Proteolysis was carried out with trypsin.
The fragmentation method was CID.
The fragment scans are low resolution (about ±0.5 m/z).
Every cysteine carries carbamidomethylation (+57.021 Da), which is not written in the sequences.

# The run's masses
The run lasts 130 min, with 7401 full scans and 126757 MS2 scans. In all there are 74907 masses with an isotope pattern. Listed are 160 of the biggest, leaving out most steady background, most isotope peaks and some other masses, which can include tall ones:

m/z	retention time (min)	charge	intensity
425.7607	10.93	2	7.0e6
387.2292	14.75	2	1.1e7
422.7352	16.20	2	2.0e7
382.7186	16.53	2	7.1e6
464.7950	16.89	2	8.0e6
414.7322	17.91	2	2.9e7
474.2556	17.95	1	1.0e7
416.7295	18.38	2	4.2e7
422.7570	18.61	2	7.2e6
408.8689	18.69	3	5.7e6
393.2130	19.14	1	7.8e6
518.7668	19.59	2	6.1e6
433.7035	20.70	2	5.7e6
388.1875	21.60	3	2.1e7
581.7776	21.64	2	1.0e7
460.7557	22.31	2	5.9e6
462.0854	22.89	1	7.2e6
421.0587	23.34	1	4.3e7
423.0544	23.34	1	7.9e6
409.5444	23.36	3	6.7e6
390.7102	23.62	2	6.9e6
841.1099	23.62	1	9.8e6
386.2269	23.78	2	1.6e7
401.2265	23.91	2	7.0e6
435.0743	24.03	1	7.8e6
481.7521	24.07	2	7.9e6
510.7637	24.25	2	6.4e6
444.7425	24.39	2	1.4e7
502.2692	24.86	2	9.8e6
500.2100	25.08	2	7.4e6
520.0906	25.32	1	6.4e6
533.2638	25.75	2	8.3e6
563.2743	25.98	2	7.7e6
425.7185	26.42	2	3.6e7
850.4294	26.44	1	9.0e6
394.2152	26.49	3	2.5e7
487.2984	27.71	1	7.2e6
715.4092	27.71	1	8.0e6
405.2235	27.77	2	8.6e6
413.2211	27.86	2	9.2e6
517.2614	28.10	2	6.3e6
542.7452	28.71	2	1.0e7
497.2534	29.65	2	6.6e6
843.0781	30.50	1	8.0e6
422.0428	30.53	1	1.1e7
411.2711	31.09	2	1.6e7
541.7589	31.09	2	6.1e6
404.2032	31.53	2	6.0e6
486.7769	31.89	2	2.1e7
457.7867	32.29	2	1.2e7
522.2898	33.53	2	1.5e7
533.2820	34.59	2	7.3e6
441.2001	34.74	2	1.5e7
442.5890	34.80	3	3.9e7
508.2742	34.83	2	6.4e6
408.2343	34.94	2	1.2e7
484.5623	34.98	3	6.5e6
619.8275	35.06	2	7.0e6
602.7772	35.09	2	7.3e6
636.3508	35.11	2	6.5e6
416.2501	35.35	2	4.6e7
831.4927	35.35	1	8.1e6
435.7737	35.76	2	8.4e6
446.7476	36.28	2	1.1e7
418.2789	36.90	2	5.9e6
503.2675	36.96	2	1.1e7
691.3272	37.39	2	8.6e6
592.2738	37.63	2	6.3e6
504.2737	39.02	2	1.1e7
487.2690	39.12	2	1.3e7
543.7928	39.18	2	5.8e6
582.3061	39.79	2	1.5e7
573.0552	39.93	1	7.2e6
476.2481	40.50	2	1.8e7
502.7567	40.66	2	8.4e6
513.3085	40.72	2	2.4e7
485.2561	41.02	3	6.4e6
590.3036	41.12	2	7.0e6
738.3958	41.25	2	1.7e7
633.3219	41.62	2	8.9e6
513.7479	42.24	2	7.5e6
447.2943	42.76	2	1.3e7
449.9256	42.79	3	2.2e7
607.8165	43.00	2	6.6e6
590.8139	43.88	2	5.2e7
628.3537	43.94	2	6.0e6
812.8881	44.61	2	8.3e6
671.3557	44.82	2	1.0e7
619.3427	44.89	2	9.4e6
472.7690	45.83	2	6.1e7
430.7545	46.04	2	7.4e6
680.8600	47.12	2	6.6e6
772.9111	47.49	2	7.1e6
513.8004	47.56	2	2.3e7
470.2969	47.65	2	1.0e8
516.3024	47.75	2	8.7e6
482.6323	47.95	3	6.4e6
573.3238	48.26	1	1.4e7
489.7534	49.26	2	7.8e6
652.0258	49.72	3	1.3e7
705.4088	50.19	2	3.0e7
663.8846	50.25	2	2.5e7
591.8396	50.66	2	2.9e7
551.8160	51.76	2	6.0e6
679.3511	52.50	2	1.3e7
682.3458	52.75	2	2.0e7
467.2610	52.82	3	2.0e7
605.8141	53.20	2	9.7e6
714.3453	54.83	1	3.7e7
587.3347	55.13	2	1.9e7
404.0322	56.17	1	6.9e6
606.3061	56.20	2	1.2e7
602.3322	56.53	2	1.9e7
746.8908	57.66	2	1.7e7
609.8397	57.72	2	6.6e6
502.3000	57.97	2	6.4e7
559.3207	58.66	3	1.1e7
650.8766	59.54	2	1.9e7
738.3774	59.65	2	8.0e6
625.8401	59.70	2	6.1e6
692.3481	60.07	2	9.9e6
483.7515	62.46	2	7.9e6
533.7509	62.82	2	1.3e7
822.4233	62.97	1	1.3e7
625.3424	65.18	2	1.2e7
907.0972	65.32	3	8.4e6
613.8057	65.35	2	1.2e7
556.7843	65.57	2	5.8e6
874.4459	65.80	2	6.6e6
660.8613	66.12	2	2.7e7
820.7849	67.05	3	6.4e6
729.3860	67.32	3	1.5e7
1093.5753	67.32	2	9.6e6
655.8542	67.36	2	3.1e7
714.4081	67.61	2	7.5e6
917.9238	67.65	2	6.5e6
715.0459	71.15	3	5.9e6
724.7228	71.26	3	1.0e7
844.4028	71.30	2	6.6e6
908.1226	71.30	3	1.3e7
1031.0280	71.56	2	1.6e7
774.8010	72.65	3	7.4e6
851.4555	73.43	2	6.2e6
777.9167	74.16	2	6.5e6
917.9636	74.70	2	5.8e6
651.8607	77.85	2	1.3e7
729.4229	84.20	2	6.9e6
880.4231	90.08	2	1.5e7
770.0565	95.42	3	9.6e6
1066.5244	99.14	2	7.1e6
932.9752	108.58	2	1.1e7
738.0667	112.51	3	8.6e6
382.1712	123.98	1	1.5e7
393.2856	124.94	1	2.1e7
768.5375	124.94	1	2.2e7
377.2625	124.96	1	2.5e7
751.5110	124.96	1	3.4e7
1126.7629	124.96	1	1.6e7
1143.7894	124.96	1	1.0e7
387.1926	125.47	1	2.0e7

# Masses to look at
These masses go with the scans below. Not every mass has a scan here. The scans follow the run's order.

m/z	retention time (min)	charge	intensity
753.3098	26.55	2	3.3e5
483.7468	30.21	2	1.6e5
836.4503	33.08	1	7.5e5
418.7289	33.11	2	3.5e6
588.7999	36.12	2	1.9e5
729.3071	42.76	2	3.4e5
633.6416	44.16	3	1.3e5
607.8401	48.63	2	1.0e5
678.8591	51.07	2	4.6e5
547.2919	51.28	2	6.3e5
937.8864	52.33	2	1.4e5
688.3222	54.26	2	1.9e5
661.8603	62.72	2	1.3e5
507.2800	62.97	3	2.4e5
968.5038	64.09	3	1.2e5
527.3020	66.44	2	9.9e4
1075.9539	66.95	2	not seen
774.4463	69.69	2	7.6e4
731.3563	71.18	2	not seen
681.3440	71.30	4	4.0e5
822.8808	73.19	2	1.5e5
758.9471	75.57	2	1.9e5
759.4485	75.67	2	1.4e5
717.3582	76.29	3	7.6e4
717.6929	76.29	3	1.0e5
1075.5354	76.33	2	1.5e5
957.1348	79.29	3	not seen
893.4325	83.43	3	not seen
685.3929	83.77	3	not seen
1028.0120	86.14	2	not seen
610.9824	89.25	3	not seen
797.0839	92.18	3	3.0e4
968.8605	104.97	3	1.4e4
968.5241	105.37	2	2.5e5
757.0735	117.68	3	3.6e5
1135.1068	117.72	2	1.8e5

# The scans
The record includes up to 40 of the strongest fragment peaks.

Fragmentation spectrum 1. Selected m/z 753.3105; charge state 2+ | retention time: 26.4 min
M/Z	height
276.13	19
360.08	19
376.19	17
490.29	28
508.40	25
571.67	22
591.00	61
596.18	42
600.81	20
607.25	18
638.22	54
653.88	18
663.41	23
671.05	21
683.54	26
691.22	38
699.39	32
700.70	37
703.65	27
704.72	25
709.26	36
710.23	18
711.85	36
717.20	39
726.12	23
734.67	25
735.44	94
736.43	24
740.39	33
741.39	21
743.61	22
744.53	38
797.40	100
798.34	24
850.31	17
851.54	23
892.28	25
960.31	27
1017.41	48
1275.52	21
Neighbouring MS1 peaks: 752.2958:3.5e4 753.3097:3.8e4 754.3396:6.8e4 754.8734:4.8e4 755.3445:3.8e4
Assigned peaks:
y4: 376.19
y6 +GY: 596.18
y7 +S: 683.54
y8 +G: 740.39
y9 +G: 797.40
y10 +Y: 960.31
y11 +G: 1017.41
y13 +EE: 1275.52
y13++: 638.22
b3 +TEE: 360.08
b6 +EGY: 709.26
b6-H2O: 691.22
b9-H2O: 892.28
p-H2O++: 744.53
b6 M+1: 710.23
y9 M+1: 798.34
Best candidate: TEEEGYGGSGYGSGR
Reliability: 99%

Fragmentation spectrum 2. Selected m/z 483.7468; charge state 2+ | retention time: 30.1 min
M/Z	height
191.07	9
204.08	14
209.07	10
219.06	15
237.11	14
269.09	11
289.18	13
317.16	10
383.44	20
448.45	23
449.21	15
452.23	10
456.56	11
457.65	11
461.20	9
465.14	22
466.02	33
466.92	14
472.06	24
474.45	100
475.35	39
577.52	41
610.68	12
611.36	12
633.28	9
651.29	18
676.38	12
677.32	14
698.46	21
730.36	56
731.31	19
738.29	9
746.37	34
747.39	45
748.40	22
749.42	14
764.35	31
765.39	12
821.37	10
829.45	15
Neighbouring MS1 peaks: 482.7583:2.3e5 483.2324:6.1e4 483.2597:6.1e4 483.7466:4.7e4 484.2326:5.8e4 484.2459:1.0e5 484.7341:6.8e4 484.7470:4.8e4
Assigned peaks: none
Best candidate: no reliable match

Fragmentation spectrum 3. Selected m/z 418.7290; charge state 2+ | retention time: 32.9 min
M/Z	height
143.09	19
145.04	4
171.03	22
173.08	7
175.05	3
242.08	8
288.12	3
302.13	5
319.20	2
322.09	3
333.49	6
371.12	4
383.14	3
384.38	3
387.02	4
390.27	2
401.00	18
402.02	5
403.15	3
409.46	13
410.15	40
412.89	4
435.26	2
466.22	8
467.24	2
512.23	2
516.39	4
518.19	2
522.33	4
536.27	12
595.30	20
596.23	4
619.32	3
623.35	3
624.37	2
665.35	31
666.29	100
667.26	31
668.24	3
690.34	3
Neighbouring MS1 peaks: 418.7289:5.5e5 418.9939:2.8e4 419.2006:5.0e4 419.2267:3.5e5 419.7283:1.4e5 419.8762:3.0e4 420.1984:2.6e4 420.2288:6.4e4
Assigned peaks:
y3 +TAK: 319.20
y4 +F: 466.22
y5 +E: 595.30
y6 +A: 666.29
y7++ +L: 390.27
b2 +GL: 171.03
b3 +A: 242.08
b4 +E: 371.12
b5 +F: 518.19
b6 +T: 619.32
b7 +A: 690.34
y3-NH3: 302.13
a2: 143.09
p-H2O++: 410.15
y4 M+1: 467.24
y5 M+1: 596.23
y6 M+1: 667.26
Best candidate: GLAEFTAK
Reliability: 99%

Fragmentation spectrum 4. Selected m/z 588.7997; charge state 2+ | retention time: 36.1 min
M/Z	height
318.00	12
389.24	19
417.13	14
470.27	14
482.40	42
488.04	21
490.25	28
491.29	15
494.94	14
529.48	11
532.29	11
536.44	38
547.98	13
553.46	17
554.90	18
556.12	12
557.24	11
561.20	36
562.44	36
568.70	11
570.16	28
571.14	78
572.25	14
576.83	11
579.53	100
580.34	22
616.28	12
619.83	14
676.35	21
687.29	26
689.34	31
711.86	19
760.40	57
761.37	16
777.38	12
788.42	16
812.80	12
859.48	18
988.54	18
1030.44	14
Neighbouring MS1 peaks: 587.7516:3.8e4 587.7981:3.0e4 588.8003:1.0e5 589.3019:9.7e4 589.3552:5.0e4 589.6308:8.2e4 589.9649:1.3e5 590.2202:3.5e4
Assigned peaks:
y3 +LEK: 389.24
y4 +T: 490.25
y5 +A: 561.20
y6 +Q: 689.34
y7 +A: 760.40
y8 +V: 859.48
y9 +E: 988.54
y9++: 494.94
b3 +GME: 318.00
b4 +V: 417.13
b6 +AQ: 616.28
b7 +A: 687.29
b8 +T: 788.42
b10 +LE: 1030.44
b5-H2O: 470.27
p-H2O++: 579.53
y7 M+1: 761.37
Best candidate: GMEVAQATLEK
Reliability: 99%

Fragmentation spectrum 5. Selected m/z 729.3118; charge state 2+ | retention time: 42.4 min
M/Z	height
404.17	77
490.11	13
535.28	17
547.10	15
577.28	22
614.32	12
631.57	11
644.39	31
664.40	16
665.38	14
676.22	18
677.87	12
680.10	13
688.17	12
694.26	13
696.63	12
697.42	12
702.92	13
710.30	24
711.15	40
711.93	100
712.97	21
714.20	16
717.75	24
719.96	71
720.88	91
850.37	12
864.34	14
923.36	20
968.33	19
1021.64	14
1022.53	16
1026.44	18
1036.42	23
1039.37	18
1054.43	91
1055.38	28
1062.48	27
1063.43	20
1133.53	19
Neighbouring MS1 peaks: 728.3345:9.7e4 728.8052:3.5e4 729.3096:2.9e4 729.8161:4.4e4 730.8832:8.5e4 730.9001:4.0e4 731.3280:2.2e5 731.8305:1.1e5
Assigned peaks:
y3 +PCK: 404.17
y4 +M: 535.28
y8: 968.33
y9 +A: 1039.37
y11++ +TF: 644.39
b5: 490.11
b9: 923.36
b10 +M: 1054.43
b10-H2O: 1036.42
b11-H2O: 1133.53
a10: 1026.44
p-H2O++: 719.96
b10 M+1: 1055.38
Best candidate: AVTFACSDAMPCK
Reliability: 99%

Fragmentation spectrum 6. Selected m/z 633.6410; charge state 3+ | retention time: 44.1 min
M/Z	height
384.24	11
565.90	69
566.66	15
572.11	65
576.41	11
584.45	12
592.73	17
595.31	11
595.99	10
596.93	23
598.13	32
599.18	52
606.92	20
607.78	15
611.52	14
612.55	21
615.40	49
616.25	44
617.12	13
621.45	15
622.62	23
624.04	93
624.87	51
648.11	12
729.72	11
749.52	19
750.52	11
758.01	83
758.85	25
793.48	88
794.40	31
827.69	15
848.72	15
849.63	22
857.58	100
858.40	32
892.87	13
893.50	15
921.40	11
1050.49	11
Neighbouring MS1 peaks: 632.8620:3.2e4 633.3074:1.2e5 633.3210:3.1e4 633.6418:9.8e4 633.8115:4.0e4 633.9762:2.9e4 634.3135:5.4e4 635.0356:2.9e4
Assigned peaks:
y11++: 612.55
y12++ +A: 648.11
y13++ +Y: 729.72
y14++ +G: 758.01
y15++ +A: 793.48
y16++ +Q: 857.58
y16+++: 572.11
y17++ +A: 892.87
b4: 384.24
b12-H2O++ or y17+++: 595.99
Best candidate: LAQAGYAVYGVDYEGHGK with an M+1 precursor
Reliability: 90%

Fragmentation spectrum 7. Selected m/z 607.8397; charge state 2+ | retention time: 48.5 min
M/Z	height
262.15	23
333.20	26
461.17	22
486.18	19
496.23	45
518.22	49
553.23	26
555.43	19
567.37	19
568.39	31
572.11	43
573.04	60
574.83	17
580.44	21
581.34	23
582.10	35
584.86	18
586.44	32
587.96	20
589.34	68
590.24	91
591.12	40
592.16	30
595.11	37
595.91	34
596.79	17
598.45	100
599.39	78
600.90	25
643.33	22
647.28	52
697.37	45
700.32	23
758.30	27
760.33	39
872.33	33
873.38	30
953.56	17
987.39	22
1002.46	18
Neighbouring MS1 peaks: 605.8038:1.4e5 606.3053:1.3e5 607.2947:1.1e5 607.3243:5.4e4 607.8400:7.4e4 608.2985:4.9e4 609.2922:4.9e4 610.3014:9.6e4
Assigned peaks:
y2 +SR: 262.15
y4 +AQ: 461.17
y5 +G: 518.22
y6 +E: 647.28
y7 +L: 760.33
y9 +EL: 1002.46
b5: 568.39
b6 +E: 697.37
b9 +GAQ: 953.56
p-H2O++: 598.45
Best candidate: IVELLEGAQSR
Reliability: 50%
Alternative assignments: LVELLEGAQSR (confidence 50%)

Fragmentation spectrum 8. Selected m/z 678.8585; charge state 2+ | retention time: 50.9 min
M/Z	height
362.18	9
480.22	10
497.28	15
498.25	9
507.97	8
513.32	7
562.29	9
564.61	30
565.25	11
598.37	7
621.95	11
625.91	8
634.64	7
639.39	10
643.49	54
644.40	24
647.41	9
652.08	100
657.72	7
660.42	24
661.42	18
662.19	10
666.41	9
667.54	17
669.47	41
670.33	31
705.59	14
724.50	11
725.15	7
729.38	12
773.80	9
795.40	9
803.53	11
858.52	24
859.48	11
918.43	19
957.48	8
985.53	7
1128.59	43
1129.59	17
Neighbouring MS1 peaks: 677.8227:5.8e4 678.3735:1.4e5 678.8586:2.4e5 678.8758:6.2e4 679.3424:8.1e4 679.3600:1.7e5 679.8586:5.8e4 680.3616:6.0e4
Assigned peaks:
y4: 362.18
y6 +SL: 562.29
y8 +QL: 803.53
y9 +D: 918.43
y11 +PI: 1128.59
y11++: 564.61
y12++ +N: 621.95
b7: 795.40
p-H2O++: 669.47
y11 M+1: 1129.59
Best candidate: NNPIDQLSLSAGK
Reliability: 99%

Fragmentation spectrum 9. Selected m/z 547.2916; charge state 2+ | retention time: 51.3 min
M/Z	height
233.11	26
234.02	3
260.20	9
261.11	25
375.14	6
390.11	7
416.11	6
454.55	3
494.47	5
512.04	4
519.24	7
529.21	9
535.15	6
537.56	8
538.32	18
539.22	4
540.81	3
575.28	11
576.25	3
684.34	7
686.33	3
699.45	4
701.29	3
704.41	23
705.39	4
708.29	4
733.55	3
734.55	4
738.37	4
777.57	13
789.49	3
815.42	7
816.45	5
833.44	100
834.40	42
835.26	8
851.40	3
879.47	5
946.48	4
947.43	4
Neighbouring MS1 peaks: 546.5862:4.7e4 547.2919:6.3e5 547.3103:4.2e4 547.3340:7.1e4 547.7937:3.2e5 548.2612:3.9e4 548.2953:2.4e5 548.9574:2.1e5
Assigned peaks:
y2 +IK: 260.20
y3 +D: 375.14
y5 +SI: 575.28
y6 +E: 704.41
y7 +E: 833.44
y8 +L: 946.48
b2 +FL: 261.11
b3 +E: 390.11
b4 +E: 519.24
b8: 947.43
y6-H2O: 686.33
y7-H2O: 815.42
b6-H2O: 701.29
a2: 233.11
p-H2O++: 538.32
y5 M+1: 576.25
y6 M+1: 705.39
Best candidate: FLEESIDIK
Reliability: 99%

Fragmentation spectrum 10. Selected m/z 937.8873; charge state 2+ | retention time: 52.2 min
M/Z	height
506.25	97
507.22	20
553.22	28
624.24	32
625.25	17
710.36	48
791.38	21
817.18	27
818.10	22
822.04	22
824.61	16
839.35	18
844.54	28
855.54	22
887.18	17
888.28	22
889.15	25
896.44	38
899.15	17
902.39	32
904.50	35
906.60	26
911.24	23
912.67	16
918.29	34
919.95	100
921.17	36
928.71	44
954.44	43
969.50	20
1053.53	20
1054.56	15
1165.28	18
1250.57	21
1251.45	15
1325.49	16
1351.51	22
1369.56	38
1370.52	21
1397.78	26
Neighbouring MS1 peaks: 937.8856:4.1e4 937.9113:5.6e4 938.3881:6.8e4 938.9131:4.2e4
Assigned peaks:
y4: 506.25
y6 +GF: 710.36
y7 +E: 839.35
y8 +D: 954.44
y9 +V: 1053.53
y14++: 822.04
b10: 1165.28
b12 +GF: 1369.56
b12-H2O: 1351.51
p-H2O++: 928.71
y4 M+1: 507.22
y9 M+1: 1054.56
b12 M+1: 1370.52
Best candidate: MTCDENAVDEGFPYAR
Reliability: 90%

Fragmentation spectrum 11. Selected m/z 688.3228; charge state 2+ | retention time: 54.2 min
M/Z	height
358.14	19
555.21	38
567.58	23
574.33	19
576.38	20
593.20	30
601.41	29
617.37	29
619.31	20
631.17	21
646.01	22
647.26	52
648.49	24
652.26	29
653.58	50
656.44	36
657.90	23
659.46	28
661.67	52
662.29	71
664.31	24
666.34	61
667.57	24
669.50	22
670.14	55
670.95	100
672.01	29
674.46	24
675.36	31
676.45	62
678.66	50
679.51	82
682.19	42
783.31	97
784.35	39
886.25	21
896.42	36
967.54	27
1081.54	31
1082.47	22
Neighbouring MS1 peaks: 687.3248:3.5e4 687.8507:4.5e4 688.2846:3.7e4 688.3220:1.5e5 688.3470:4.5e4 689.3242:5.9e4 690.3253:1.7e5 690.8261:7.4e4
Assigned peaks:
y4: 555.21
y6 +VE: 783.31
y7 +L: 896.42
y8 +A: 967.54
y9 +N: 1081.54
b5: 593.20
b9: 1082.47
a6: 664.31
p-H2O++: 679.51
y6 M+1: 784.35
Best candidate: MYNALVETCFK
Reliability: 99%

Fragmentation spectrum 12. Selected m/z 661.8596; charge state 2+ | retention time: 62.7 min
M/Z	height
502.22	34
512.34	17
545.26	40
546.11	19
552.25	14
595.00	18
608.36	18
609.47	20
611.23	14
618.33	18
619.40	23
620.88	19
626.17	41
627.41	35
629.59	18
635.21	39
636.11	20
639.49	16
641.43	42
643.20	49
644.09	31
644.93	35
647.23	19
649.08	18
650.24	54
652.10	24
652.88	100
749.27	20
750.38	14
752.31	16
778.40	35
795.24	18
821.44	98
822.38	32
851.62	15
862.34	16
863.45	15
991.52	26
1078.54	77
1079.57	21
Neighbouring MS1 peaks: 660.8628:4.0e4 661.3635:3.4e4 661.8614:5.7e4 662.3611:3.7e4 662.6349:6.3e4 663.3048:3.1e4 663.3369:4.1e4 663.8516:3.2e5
Assigned peaks:
y5: 545.26
y7 +YL: 821.44
y9 +GI: 991.52
y10 +S: 1078.54
b5: 502.22
b7 +YL: 778.40
b6-H2O: 647.23
p-H2O++: 652.88
y5 M+1: 546.11
y7 M+1: 822.38
y10 M+1: 1079.57
Best candidate: MISGIYLGEIAR
Reliability: 90%

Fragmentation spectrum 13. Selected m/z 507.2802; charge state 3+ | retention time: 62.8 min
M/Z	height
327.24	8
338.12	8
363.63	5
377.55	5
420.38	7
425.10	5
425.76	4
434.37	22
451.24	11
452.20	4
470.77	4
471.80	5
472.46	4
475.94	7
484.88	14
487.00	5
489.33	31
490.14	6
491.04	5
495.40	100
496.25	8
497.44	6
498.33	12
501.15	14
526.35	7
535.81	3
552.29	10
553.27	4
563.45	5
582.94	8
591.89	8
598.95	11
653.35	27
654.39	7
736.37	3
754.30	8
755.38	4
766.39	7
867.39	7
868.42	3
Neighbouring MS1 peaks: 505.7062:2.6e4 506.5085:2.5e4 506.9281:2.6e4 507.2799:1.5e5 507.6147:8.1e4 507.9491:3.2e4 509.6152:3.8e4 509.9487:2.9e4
Assigned peaks:
y2 +YR: 338.12
y3 +L: 451.24
y4 +T: 552.29
y5 +T: 653.35
y5++: 327.24
y6 +I: 766.39
b6: 754.30
b7 +I: 867.39
b7++: 434.37
b8++ +T: 484.88
b10++ +TL: 591.89
b6-H2O: 736.37
p-H2O+++: 501.15
y3 M+1: 452.20
y4 M+1: 553.27
y5 M+1: 654.39
b6 M+1: 755.38
b7 M+1: 868.42
Best candidate: ELHNFLITTLYR
Reliability: 90%

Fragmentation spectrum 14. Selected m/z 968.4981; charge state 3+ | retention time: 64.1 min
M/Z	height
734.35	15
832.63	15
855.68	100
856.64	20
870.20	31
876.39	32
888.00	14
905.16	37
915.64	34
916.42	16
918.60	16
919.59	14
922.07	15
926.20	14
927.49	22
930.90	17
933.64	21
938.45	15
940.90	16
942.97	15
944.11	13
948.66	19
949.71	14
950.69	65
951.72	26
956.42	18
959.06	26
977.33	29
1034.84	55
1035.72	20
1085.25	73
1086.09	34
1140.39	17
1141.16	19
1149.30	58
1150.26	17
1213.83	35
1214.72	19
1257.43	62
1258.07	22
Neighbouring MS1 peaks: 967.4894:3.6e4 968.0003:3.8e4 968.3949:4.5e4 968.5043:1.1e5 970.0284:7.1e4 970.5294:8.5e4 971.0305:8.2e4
Assigned peaks:
y19++: 1034.84
y23++: 1257.43
b6: 734.35
b8 +TD: 950.69
b8 M+1: 951.72
Best candidate: LYLSEQTDGSVPN[Deamidated]TLVIANCEVVKPR
Reliability: 35%
Alternative assignments: LYLSEQTDGSVPNTLVIAN[Deamidated]CEVVKPR (confidence 25%); LYLSEQ[Deamidated]TDGSVPNTLVIANCEVVKPR (confidence 10%); anything else (confidence 30%)

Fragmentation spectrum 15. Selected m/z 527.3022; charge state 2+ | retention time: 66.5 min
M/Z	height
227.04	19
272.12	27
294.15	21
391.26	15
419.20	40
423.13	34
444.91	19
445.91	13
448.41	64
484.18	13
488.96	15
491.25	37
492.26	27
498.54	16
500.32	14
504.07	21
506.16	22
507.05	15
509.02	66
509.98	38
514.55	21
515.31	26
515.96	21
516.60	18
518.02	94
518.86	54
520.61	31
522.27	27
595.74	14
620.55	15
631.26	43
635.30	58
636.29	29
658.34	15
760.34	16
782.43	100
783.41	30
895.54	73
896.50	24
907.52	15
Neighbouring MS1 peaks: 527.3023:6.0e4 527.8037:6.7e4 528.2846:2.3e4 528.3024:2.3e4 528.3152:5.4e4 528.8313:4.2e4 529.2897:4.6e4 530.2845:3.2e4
Assigned peaks:
y2 +FK: 294.15
y3 +E: 423.13
y4 +V: 522.27
y5 +I: 635.30
y6 +F: 782.43
y7 +L: 895.54
y7++: 448.41
b3 +SAL: 272.12
b4 +F: 419.20
b6 +IV: 631.26
b7 +E: 760.34
b8 +F: 907.52
p-H2O++: 518.02
y5 M+1: 636.29
y6 M+1: 783.41
y7 M+1: 896.50
Best candidate: SALFIVEFK
Reliability: 99%

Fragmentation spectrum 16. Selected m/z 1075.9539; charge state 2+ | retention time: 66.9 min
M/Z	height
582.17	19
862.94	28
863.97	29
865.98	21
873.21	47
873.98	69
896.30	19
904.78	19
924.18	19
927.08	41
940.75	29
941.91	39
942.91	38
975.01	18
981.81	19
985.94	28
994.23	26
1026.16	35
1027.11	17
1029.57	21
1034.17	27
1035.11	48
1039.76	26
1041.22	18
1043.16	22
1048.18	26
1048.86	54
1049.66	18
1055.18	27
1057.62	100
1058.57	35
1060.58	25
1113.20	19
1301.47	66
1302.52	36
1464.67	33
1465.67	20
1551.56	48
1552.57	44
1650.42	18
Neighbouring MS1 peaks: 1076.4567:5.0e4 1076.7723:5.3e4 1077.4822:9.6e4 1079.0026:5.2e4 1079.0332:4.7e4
Assigned peaks:
y9: 1113.20
y11 +GM: 1301.47
y12 +Y: 1464.67
y13 +S: 1551.56
y14 +V: 1650.42
y16++ +GT: 904.78
y4 or b7-H2O: 582.17
y11 M+1: 1302.52
y12 M+1: 1465.67
y13 M+1: 1552.57
Best candidate: GIGDGTVSYGMDDADDIYMR
Reliability: 90%

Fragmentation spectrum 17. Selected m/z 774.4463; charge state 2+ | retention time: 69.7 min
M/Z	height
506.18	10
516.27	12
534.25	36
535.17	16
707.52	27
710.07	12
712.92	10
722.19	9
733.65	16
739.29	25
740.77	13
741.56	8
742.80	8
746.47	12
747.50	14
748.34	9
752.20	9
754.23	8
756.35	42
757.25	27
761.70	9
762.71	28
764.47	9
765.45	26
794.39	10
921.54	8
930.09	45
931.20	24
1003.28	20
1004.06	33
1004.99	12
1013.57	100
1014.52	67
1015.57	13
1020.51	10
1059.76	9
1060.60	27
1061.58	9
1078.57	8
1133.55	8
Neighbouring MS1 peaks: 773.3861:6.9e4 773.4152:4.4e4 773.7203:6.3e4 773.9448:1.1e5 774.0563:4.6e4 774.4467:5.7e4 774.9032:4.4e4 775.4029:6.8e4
Assigned peaks:
y8: 746.47
y11 +PAV: 1013.57
b5: 534.25
b5-H2O: 516.27
a5: 506.18
b5 M+1: 535.17
y11 M+1: 1014.52
Best candidate: TGYLVPAVTLTLGGGK with an M+1 precursor
Reliability: 45%
Alternative assignments: anything else (confidence 55%)

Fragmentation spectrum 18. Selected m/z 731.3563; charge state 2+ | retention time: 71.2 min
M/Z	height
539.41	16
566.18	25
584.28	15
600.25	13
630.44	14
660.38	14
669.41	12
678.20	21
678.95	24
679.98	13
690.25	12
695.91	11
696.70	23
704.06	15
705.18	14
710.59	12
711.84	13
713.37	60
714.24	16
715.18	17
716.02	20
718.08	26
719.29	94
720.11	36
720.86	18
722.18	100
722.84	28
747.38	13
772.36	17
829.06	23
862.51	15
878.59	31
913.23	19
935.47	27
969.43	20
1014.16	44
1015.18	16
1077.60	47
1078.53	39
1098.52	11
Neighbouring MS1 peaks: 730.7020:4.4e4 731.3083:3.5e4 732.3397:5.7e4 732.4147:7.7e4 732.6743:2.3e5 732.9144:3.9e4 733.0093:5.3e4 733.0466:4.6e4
Assigned peaks:
y7: 747.38
y8 +M: 878.59
y9 +G: 935.47
y10 +Y: 1098.52
b6: 715.18
b5-H2O: 566.18
b5 or y6: 584.28
p-H2O++: 722.18
Best candidate: DFTYGMYPGLGIK
Reliability: 99%

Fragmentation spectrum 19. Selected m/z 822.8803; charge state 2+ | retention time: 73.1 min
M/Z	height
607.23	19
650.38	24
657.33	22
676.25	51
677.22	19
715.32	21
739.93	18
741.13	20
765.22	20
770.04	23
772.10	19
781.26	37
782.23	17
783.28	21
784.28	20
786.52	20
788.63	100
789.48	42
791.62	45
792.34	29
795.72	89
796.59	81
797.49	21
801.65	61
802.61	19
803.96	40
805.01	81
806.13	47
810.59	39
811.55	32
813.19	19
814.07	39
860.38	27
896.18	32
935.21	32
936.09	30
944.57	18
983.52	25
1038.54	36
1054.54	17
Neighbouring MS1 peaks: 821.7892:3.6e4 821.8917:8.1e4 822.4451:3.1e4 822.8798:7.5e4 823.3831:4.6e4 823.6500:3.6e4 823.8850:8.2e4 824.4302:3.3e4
Assigned peaks:
y6: 650.38
y8 +FW: 983.52
y9 +A: 1054.54
p-H2O++: 814.07
Best candidate: EGTESSAFWFALDGK
Reliability: 60%
Alternative assignments: anything else (confidence 40%)

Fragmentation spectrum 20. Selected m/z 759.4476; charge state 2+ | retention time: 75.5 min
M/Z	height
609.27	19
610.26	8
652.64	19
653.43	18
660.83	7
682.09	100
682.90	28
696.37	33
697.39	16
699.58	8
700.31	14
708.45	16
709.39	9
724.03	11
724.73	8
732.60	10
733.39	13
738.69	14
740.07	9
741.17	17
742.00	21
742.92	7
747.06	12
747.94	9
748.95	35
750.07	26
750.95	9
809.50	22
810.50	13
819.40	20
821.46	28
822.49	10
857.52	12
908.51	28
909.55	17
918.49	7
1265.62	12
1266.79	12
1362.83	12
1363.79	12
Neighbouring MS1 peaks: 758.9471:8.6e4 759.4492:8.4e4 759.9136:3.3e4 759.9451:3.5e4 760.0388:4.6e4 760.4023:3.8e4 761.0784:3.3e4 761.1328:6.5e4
Assigned peaks:
y6: 696.37
y7 +I: 809.50
y8 +V: 908.51
y11 +PFI: 1265.62
y12 +P: 1362.83
y12++: 682.09
b6: 609.27
b7 +V: 708.45
b8 +I: 821.46
b9 +P: 918.49
b6 M+1: 610.26
y6 M+1: 697.39
b7 M+1: 709.39
y7 M+1: 810.50
b8 M+1: 822.49
y8 M+1: 909.55
y11 M+1: 1266.79
y12 M+1: 1363.79
Best candidate: GPPPFIVIPEVVPR with an M+1 precursor
Reliability: 75%
Alternative assignments: anything else (confidence 25%)

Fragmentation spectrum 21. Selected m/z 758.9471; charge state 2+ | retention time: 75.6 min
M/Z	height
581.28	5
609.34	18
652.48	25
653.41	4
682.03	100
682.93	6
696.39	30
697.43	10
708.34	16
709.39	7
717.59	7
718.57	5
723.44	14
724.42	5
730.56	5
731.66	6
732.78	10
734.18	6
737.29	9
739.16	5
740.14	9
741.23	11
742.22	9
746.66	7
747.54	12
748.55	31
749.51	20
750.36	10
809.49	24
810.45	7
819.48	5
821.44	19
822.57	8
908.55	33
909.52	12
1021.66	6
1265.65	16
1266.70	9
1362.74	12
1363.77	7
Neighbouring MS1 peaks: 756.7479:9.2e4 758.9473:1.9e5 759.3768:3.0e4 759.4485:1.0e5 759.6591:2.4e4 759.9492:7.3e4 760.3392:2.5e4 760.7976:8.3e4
Assigned peaks:
y6: 696.39
y7 +I: 809.49
y8 +V: 908.55
y9 +I: 1021.66
y11 +PF: 1265.65
y12 +P: 1362.74
y12++: 682.03
y13++ +P: 730.56
b6: 609.34
b7 +V: 708.34
b8 +I: 821.44
y6 M+1: 697.43
b7 M+1: 709.39
y7 M+1: 810.45
b8 M+1: 822.57
y8 M+1: 909.52
y11 M+1: 1266.70
y12 M+1: 1363.77
Best candidate: GPPPFIVIPEVVPR
Reliability: 99%

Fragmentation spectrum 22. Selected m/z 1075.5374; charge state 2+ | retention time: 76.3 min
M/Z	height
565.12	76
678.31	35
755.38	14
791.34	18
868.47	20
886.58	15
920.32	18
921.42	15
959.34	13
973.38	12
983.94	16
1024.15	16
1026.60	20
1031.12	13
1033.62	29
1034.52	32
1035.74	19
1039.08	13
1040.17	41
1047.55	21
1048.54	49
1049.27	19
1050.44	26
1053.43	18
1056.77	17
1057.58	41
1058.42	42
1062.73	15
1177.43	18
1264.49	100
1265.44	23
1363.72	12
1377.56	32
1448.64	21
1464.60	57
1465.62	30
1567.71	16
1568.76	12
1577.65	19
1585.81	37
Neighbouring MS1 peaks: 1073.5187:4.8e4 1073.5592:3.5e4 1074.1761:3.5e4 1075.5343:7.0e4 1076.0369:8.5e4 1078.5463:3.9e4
Assigned peaks:
y4: 565.12
y5 +I: 678.31
y6 +L: 791.34
y7 +E: 920.32
y8 +Q: 1048.54
y9 +E: 1177.43
y10 +S: 1264.49
y11 +L: 1377.56
y12 +S: 1464.60
y13 +L: 1577.65
b9: 886.58
b10 +S: 973.38
b15: 1585.81
b8-H2O: 755.38
b9-H2O: 868.47
b15-H2O: 1567.71
y10 M+1: 1265.44
y12 M+1: 1465.62
Best candidate: ITTGSLLSLSEQELIDCDR
Reliability: 99%

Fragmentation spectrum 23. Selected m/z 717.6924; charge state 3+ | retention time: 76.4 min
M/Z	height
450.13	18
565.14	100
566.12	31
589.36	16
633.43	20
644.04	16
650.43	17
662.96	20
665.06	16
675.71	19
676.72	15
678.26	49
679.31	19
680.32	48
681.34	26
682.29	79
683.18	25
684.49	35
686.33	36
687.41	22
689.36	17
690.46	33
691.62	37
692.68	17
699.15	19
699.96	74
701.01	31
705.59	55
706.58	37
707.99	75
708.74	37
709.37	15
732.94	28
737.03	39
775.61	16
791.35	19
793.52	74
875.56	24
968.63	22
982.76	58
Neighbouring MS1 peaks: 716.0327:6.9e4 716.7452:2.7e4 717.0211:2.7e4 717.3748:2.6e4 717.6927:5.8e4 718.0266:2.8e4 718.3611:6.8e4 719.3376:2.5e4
Assigned peaks:
y3 +CDR: 450.13
y4 +D: 565.14
y5 +I: 678.26
y6 +L: 791.35
y9++ +EQE: 589.36
y11++ +LS: 689.36
y12++ +S: 732.94
y17++: 968.63
b7: 686.33
b13++: 680.32
b14++ +L: 737.03
b15++ +I: 793.52
y4 M+1: 566.12
y5 M+1: 679.31
Best candidate: ITTGSLLSLSEQELIDCDR with an M+1 precursor
Reliability: 90%

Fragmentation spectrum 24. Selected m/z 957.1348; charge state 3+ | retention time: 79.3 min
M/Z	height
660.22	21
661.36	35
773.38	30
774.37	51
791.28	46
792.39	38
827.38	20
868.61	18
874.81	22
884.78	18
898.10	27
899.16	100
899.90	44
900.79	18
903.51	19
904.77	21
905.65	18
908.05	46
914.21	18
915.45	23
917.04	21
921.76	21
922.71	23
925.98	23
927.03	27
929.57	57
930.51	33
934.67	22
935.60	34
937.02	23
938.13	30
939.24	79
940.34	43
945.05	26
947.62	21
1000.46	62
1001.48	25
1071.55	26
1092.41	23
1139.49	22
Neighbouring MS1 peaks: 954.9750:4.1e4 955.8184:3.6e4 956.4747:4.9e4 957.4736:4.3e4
Assigned peaks:
y7: 774.37
y8 +E: 903.51
y9 +P: 1000.46
y10 +A: 1071.55
y18++: 914.21
y21++ +EDL: 1092.41
b17++: 899.90
b18-H2O++: 925.98
y9 M+1: 1001.48
Best candidate: GTFEYSEDLANLTVGAEAPETVISAQR with an M+1 precursor
Reliability: 85%
Alternative assignments: anything else (confidence 15%)

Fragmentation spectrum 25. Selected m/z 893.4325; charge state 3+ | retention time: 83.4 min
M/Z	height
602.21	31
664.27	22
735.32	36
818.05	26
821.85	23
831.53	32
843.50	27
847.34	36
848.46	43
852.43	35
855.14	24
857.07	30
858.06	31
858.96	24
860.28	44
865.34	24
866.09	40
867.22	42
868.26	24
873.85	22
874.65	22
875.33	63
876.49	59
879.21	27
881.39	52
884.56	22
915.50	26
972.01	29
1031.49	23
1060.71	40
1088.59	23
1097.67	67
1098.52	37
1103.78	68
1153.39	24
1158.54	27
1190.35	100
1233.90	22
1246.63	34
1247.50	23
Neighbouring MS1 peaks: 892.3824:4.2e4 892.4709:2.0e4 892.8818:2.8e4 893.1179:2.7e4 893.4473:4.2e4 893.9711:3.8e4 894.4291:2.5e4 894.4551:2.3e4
Assigned peaks:
y5: 664.27
y6 +A: 735.32
y7 +L: 848.46
y11: 1246.63
y16++: 873.85
y19++ +DLS: 1031.49
y21++ +SG: 1103.78
y22++ +V: 1153.39
y25+++ +AAD: 855.14
b18++: 866.09
b19++ +V: 915.50
b20++ +L: 972.01
b23++ +ADW: 1158.54
y11 M+1: 1247.50
Best candidate: DAADVSGDLSGLSDKELGVLADWESK with an M+1 precursor
Reliability: 90%

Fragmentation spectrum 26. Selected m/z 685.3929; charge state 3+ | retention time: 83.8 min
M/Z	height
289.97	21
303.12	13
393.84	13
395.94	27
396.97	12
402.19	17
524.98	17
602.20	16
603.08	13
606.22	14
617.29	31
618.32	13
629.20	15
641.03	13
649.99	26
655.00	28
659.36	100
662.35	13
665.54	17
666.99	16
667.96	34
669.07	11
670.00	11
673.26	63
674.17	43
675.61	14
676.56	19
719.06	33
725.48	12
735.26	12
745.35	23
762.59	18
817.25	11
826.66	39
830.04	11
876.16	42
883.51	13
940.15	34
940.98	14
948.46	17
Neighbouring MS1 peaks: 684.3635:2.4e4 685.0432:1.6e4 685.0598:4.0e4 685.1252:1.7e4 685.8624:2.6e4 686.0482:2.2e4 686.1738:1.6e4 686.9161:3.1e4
Assigned peaks:
y2 +QR: 303.12
y3 +V: 402.19
y5 +SQ: 617.29
y6 +Q: 745.35
b5: 629.20
b12++: 655.00
b13++ +Q: 719.06
b14++ +S: 762.59
b15++ +Q: 826.66
b16++ +V: 876.16
b17++ +Q: 940.15
y5 M+1: 618.32
Best candidate: EKEELLALIGVLQSQVQR with an M+1 precursor
Reliability: 65%
Alternative assignments: anything else (confidence 35%)

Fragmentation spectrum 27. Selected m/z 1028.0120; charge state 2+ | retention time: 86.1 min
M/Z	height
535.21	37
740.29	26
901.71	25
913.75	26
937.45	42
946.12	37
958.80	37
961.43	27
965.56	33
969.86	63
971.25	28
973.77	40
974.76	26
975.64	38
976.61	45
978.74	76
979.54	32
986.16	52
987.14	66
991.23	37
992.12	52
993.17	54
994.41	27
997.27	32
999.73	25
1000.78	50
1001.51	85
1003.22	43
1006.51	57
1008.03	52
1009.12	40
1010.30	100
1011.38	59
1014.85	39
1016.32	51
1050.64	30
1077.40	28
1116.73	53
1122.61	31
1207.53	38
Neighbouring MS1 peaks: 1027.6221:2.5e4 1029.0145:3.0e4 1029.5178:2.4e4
Assigned peaks:
y4: 535.21
y9: 1050.64
y13++: 740.29
Best candidate: AFLEDPANFDTLSVVFNR
Reliability: 60%
Alternative assignments: PIIM[Oxidation]VVASQDSASFFRDR (confidence 10%); anything else (confidence 30%)

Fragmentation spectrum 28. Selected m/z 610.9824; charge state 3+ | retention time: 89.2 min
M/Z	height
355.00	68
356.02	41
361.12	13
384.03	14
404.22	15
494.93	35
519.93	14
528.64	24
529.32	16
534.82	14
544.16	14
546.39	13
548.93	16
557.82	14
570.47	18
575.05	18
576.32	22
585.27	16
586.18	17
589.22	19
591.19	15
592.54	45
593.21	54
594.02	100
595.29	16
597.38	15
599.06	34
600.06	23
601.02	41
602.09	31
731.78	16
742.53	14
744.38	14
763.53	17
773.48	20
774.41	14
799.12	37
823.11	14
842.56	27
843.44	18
Assigned peaks:
y4: 404.22
y7 +LQV: 744.38
y9++ +DE: 494.93
y11++ +LV: 601.02
b13++: 742.53
b14++ +L: 799.12
y10++ or b9++: 544.16
b15++ or b7: 842.56
Best candidate: GEWEQLVDELQVGLSK with an M+1 precursor
Reliability: 40%
Alternative assignments: anything else (confidence 60%)

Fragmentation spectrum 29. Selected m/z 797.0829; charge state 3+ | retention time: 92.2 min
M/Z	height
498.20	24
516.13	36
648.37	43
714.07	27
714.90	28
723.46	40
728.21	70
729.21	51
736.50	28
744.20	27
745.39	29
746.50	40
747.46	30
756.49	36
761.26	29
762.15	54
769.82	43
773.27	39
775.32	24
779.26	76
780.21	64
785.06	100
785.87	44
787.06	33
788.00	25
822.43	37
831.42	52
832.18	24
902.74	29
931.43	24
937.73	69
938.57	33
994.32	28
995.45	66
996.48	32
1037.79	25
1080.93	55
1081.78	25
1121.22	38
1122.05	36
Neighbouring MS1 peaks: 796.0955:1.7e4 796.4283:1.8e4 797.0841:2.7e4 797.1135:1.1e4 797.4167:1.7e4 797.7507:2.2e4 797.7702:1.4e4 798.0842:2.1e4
Assigned peaks:
y6: 728.21
y9 +PAV: 995.45
y13++: 723.46
y18++: 994.32
y19++ +S: 1037.79
y20++ +S: 1080.93
b12++: 648.37
b14++ +VP: 746.50
b16++ +AV: 831.42
y4 or b5: 516.13
y17++ or b18++: 937.73
y9 M+1: 996.48
Best candidate: DLSSLADELTLHVPAVPDPFPR
Reliability: 99%

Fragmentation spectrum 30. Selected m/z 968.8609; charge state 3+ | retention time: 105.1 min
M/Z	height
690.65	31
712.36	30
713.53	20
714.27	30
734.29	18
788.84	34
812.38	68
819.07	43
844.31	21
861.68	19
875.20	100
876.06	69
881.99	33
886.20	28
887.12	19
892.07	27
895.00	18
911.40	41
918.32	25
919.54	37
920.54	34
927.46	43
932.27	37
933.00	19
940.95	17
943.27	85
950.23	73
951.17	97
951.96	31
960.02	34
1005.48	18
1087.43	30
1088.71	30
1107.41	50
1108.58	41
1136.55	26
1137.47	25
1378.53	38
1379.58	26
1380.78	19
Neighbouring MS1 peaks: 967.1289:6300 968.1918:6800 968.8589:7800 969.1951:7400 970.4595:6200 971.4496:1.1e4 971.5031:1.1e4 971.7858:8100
Assigned peaks:
y6: 712.36
y7 +Y: 875.20
y9 +CT: 1136.55
y14++: 812.38
y17++ +LAG: 933.00
b21-H2O++: 1005.48
b15 or b27++: 1378.53
y7 M+1: 876.06
Best candidate: TPFPPSLVAGALAGVSSTLCTYPLELIK with an M+2 precursor
Reliability: 60%
Alternative assignments: anything else (confidence 40%)

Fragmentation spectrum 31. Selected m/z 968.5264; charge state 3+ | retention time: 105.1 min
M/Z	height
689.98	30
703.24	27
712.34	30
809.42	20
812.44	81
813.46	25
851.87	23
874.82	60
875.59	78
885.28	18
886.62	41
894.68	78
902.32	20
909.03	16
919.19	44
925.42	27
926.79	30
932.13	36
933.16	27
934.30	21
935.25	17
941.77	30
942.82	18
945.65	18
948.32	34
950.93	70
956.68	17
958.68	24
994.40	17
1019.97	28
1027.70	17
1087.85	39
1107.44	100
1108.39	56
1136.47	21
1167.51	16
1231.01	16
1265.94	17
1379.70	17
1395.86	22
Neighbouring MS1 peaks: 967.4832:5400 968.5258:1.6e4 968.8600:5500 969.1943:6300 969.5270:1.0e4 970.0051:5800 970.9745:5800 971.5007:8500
Assigned peaks:
y6: 712.34
y7 +Y: 875.59
y9 +CT: 1136.47
y14++: 812.44
y24++: 1231.01
b15++: 689.98
b25++: 1265.94
Best candidate: TPFPPSLVAGALAGVSSTLCTYPLELIK with an M+1 precursor
Reliability: 60%
Alternative assignments: anything else (confidence 40%)

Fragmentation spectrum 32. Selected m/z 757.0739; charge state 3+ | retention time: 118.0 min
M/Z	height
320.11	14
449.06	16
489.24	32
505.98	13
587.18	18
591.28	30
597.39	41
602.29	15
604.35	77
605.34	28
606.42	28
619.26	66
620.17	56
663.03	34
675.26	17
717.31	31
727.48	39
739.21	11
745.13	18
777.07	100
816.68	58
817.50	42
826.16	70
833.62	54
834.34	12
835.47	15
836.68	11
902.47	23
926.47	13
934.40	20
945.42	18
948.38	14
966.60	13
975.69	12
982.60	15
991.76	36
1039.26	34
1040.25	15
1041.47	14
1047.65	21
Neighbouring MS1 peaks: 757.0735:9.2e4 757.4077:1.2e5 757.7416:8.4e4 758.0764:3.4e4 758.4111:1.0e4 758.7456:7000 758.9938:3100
Assigned peaks:
y5: 489.24
y6 +D: 604.35
y7 +I: 717.31
y8 +V: 816.68
y15++: 835.47
y17++ +RA: 948.38
b10++: 606.42
b12++ +NK: 727.48
b13++ +V: 777.07
b14++ +I: 833.62
y9-H2O: 926.47
b10-H2O++: 597.39
b11++ or y12-H2O++: 663.03
y6 M+1: 605.34
Best candidate: [Acetyl]-MAERANLVFHNKVIDGTAIK
Reliability: 90%

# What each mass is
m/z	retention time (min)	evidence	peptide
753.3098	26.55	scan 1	TEEEGYGGSGYGSGR
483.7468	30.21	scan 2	not assigned
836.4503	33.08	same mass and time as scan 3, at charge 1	GLAEFTAK
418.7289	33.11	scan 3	GLAEFTAK
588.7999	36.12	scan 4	GMEVAQATLEK
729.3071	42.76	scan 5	AVTFACSDAMPCK
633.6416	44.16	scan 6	LAQAGYAVYGVDYEGHGK with an M+1 precursor
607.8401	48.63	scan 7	IVELLEGAQSR (I or L uncertain)
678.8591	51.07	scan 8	NNPIDQLSLSAGK
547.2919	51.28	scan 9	FLEESIDIK
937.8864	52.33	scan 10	MTCDENAVDEGFPYAR
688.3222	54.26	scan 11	MYNALVETCFK
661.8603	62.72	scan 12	MISGIYLGEIAR
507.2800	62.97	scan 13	ELHNFLITTLYR
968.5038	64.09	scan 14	LYLSEQTDGSVPN[Deamidated]TLVIANCEVVKPR (only a guess)
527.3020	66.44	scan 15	SALFIVEFK
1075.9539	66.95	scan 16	GIGDGTVSYGMDDADDIYMR
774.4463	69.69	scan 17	TGYLVPAVTLTLGGGK with an M+1 precursor (only a guess)
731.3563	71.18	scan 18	DFTYGMYPGLGIK
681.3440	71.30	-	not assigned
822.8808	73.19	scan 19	EGTESSAFWFALDGK (uncertain)
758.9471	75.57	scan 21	GPPPFIVIPEVVPR
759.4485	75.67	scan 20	GPPPFIVIPEVVPR with an M+1 precursor (uncertain)
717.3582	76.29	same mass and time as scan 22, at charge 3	ITTGSLLSLSEQELIDCDR
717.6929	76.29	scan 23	ITTGSLLSLSEQELIDCDR with an M+1 precursor
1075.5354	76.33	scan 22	ITTGSLLSLSEQELIDCDR
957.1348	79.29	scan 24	GTFEYSEDLANLTVGAEAPETVISAQR with an M+1 precursor
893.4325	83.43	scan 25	DAADVSGDLSGLSDKELGVLADWESK with an M+1 precursor
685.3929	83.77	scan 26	EKEELLALIGVLQSQVQR with an M+1 precursor (uncertain)
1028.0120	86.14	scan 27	AFLEDPANFDTLSVVFNR (uncertain)
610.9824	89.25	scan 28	GEWEQLVDELQVGLSK with an M+1 precursor (only a guess)
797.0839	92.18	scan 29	DLSSLADELTLHVPAVPDPFPR
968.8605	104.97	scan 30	TPFPPSLVAGALAGVSSTLCTYPLELIK with an M+2 precursor (uncertain)
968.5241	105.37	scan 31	TPFPPSLVAGALAGVSSTLCTYPLELIK with an M+1 precursor (uncertain)
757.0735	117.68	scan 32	[Acetyl]-MAERANLVFHNKVIDGTAIK
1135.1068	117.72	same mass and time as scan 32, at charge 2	[Acetyl]-MAERANLVFHNKVIDGTAIK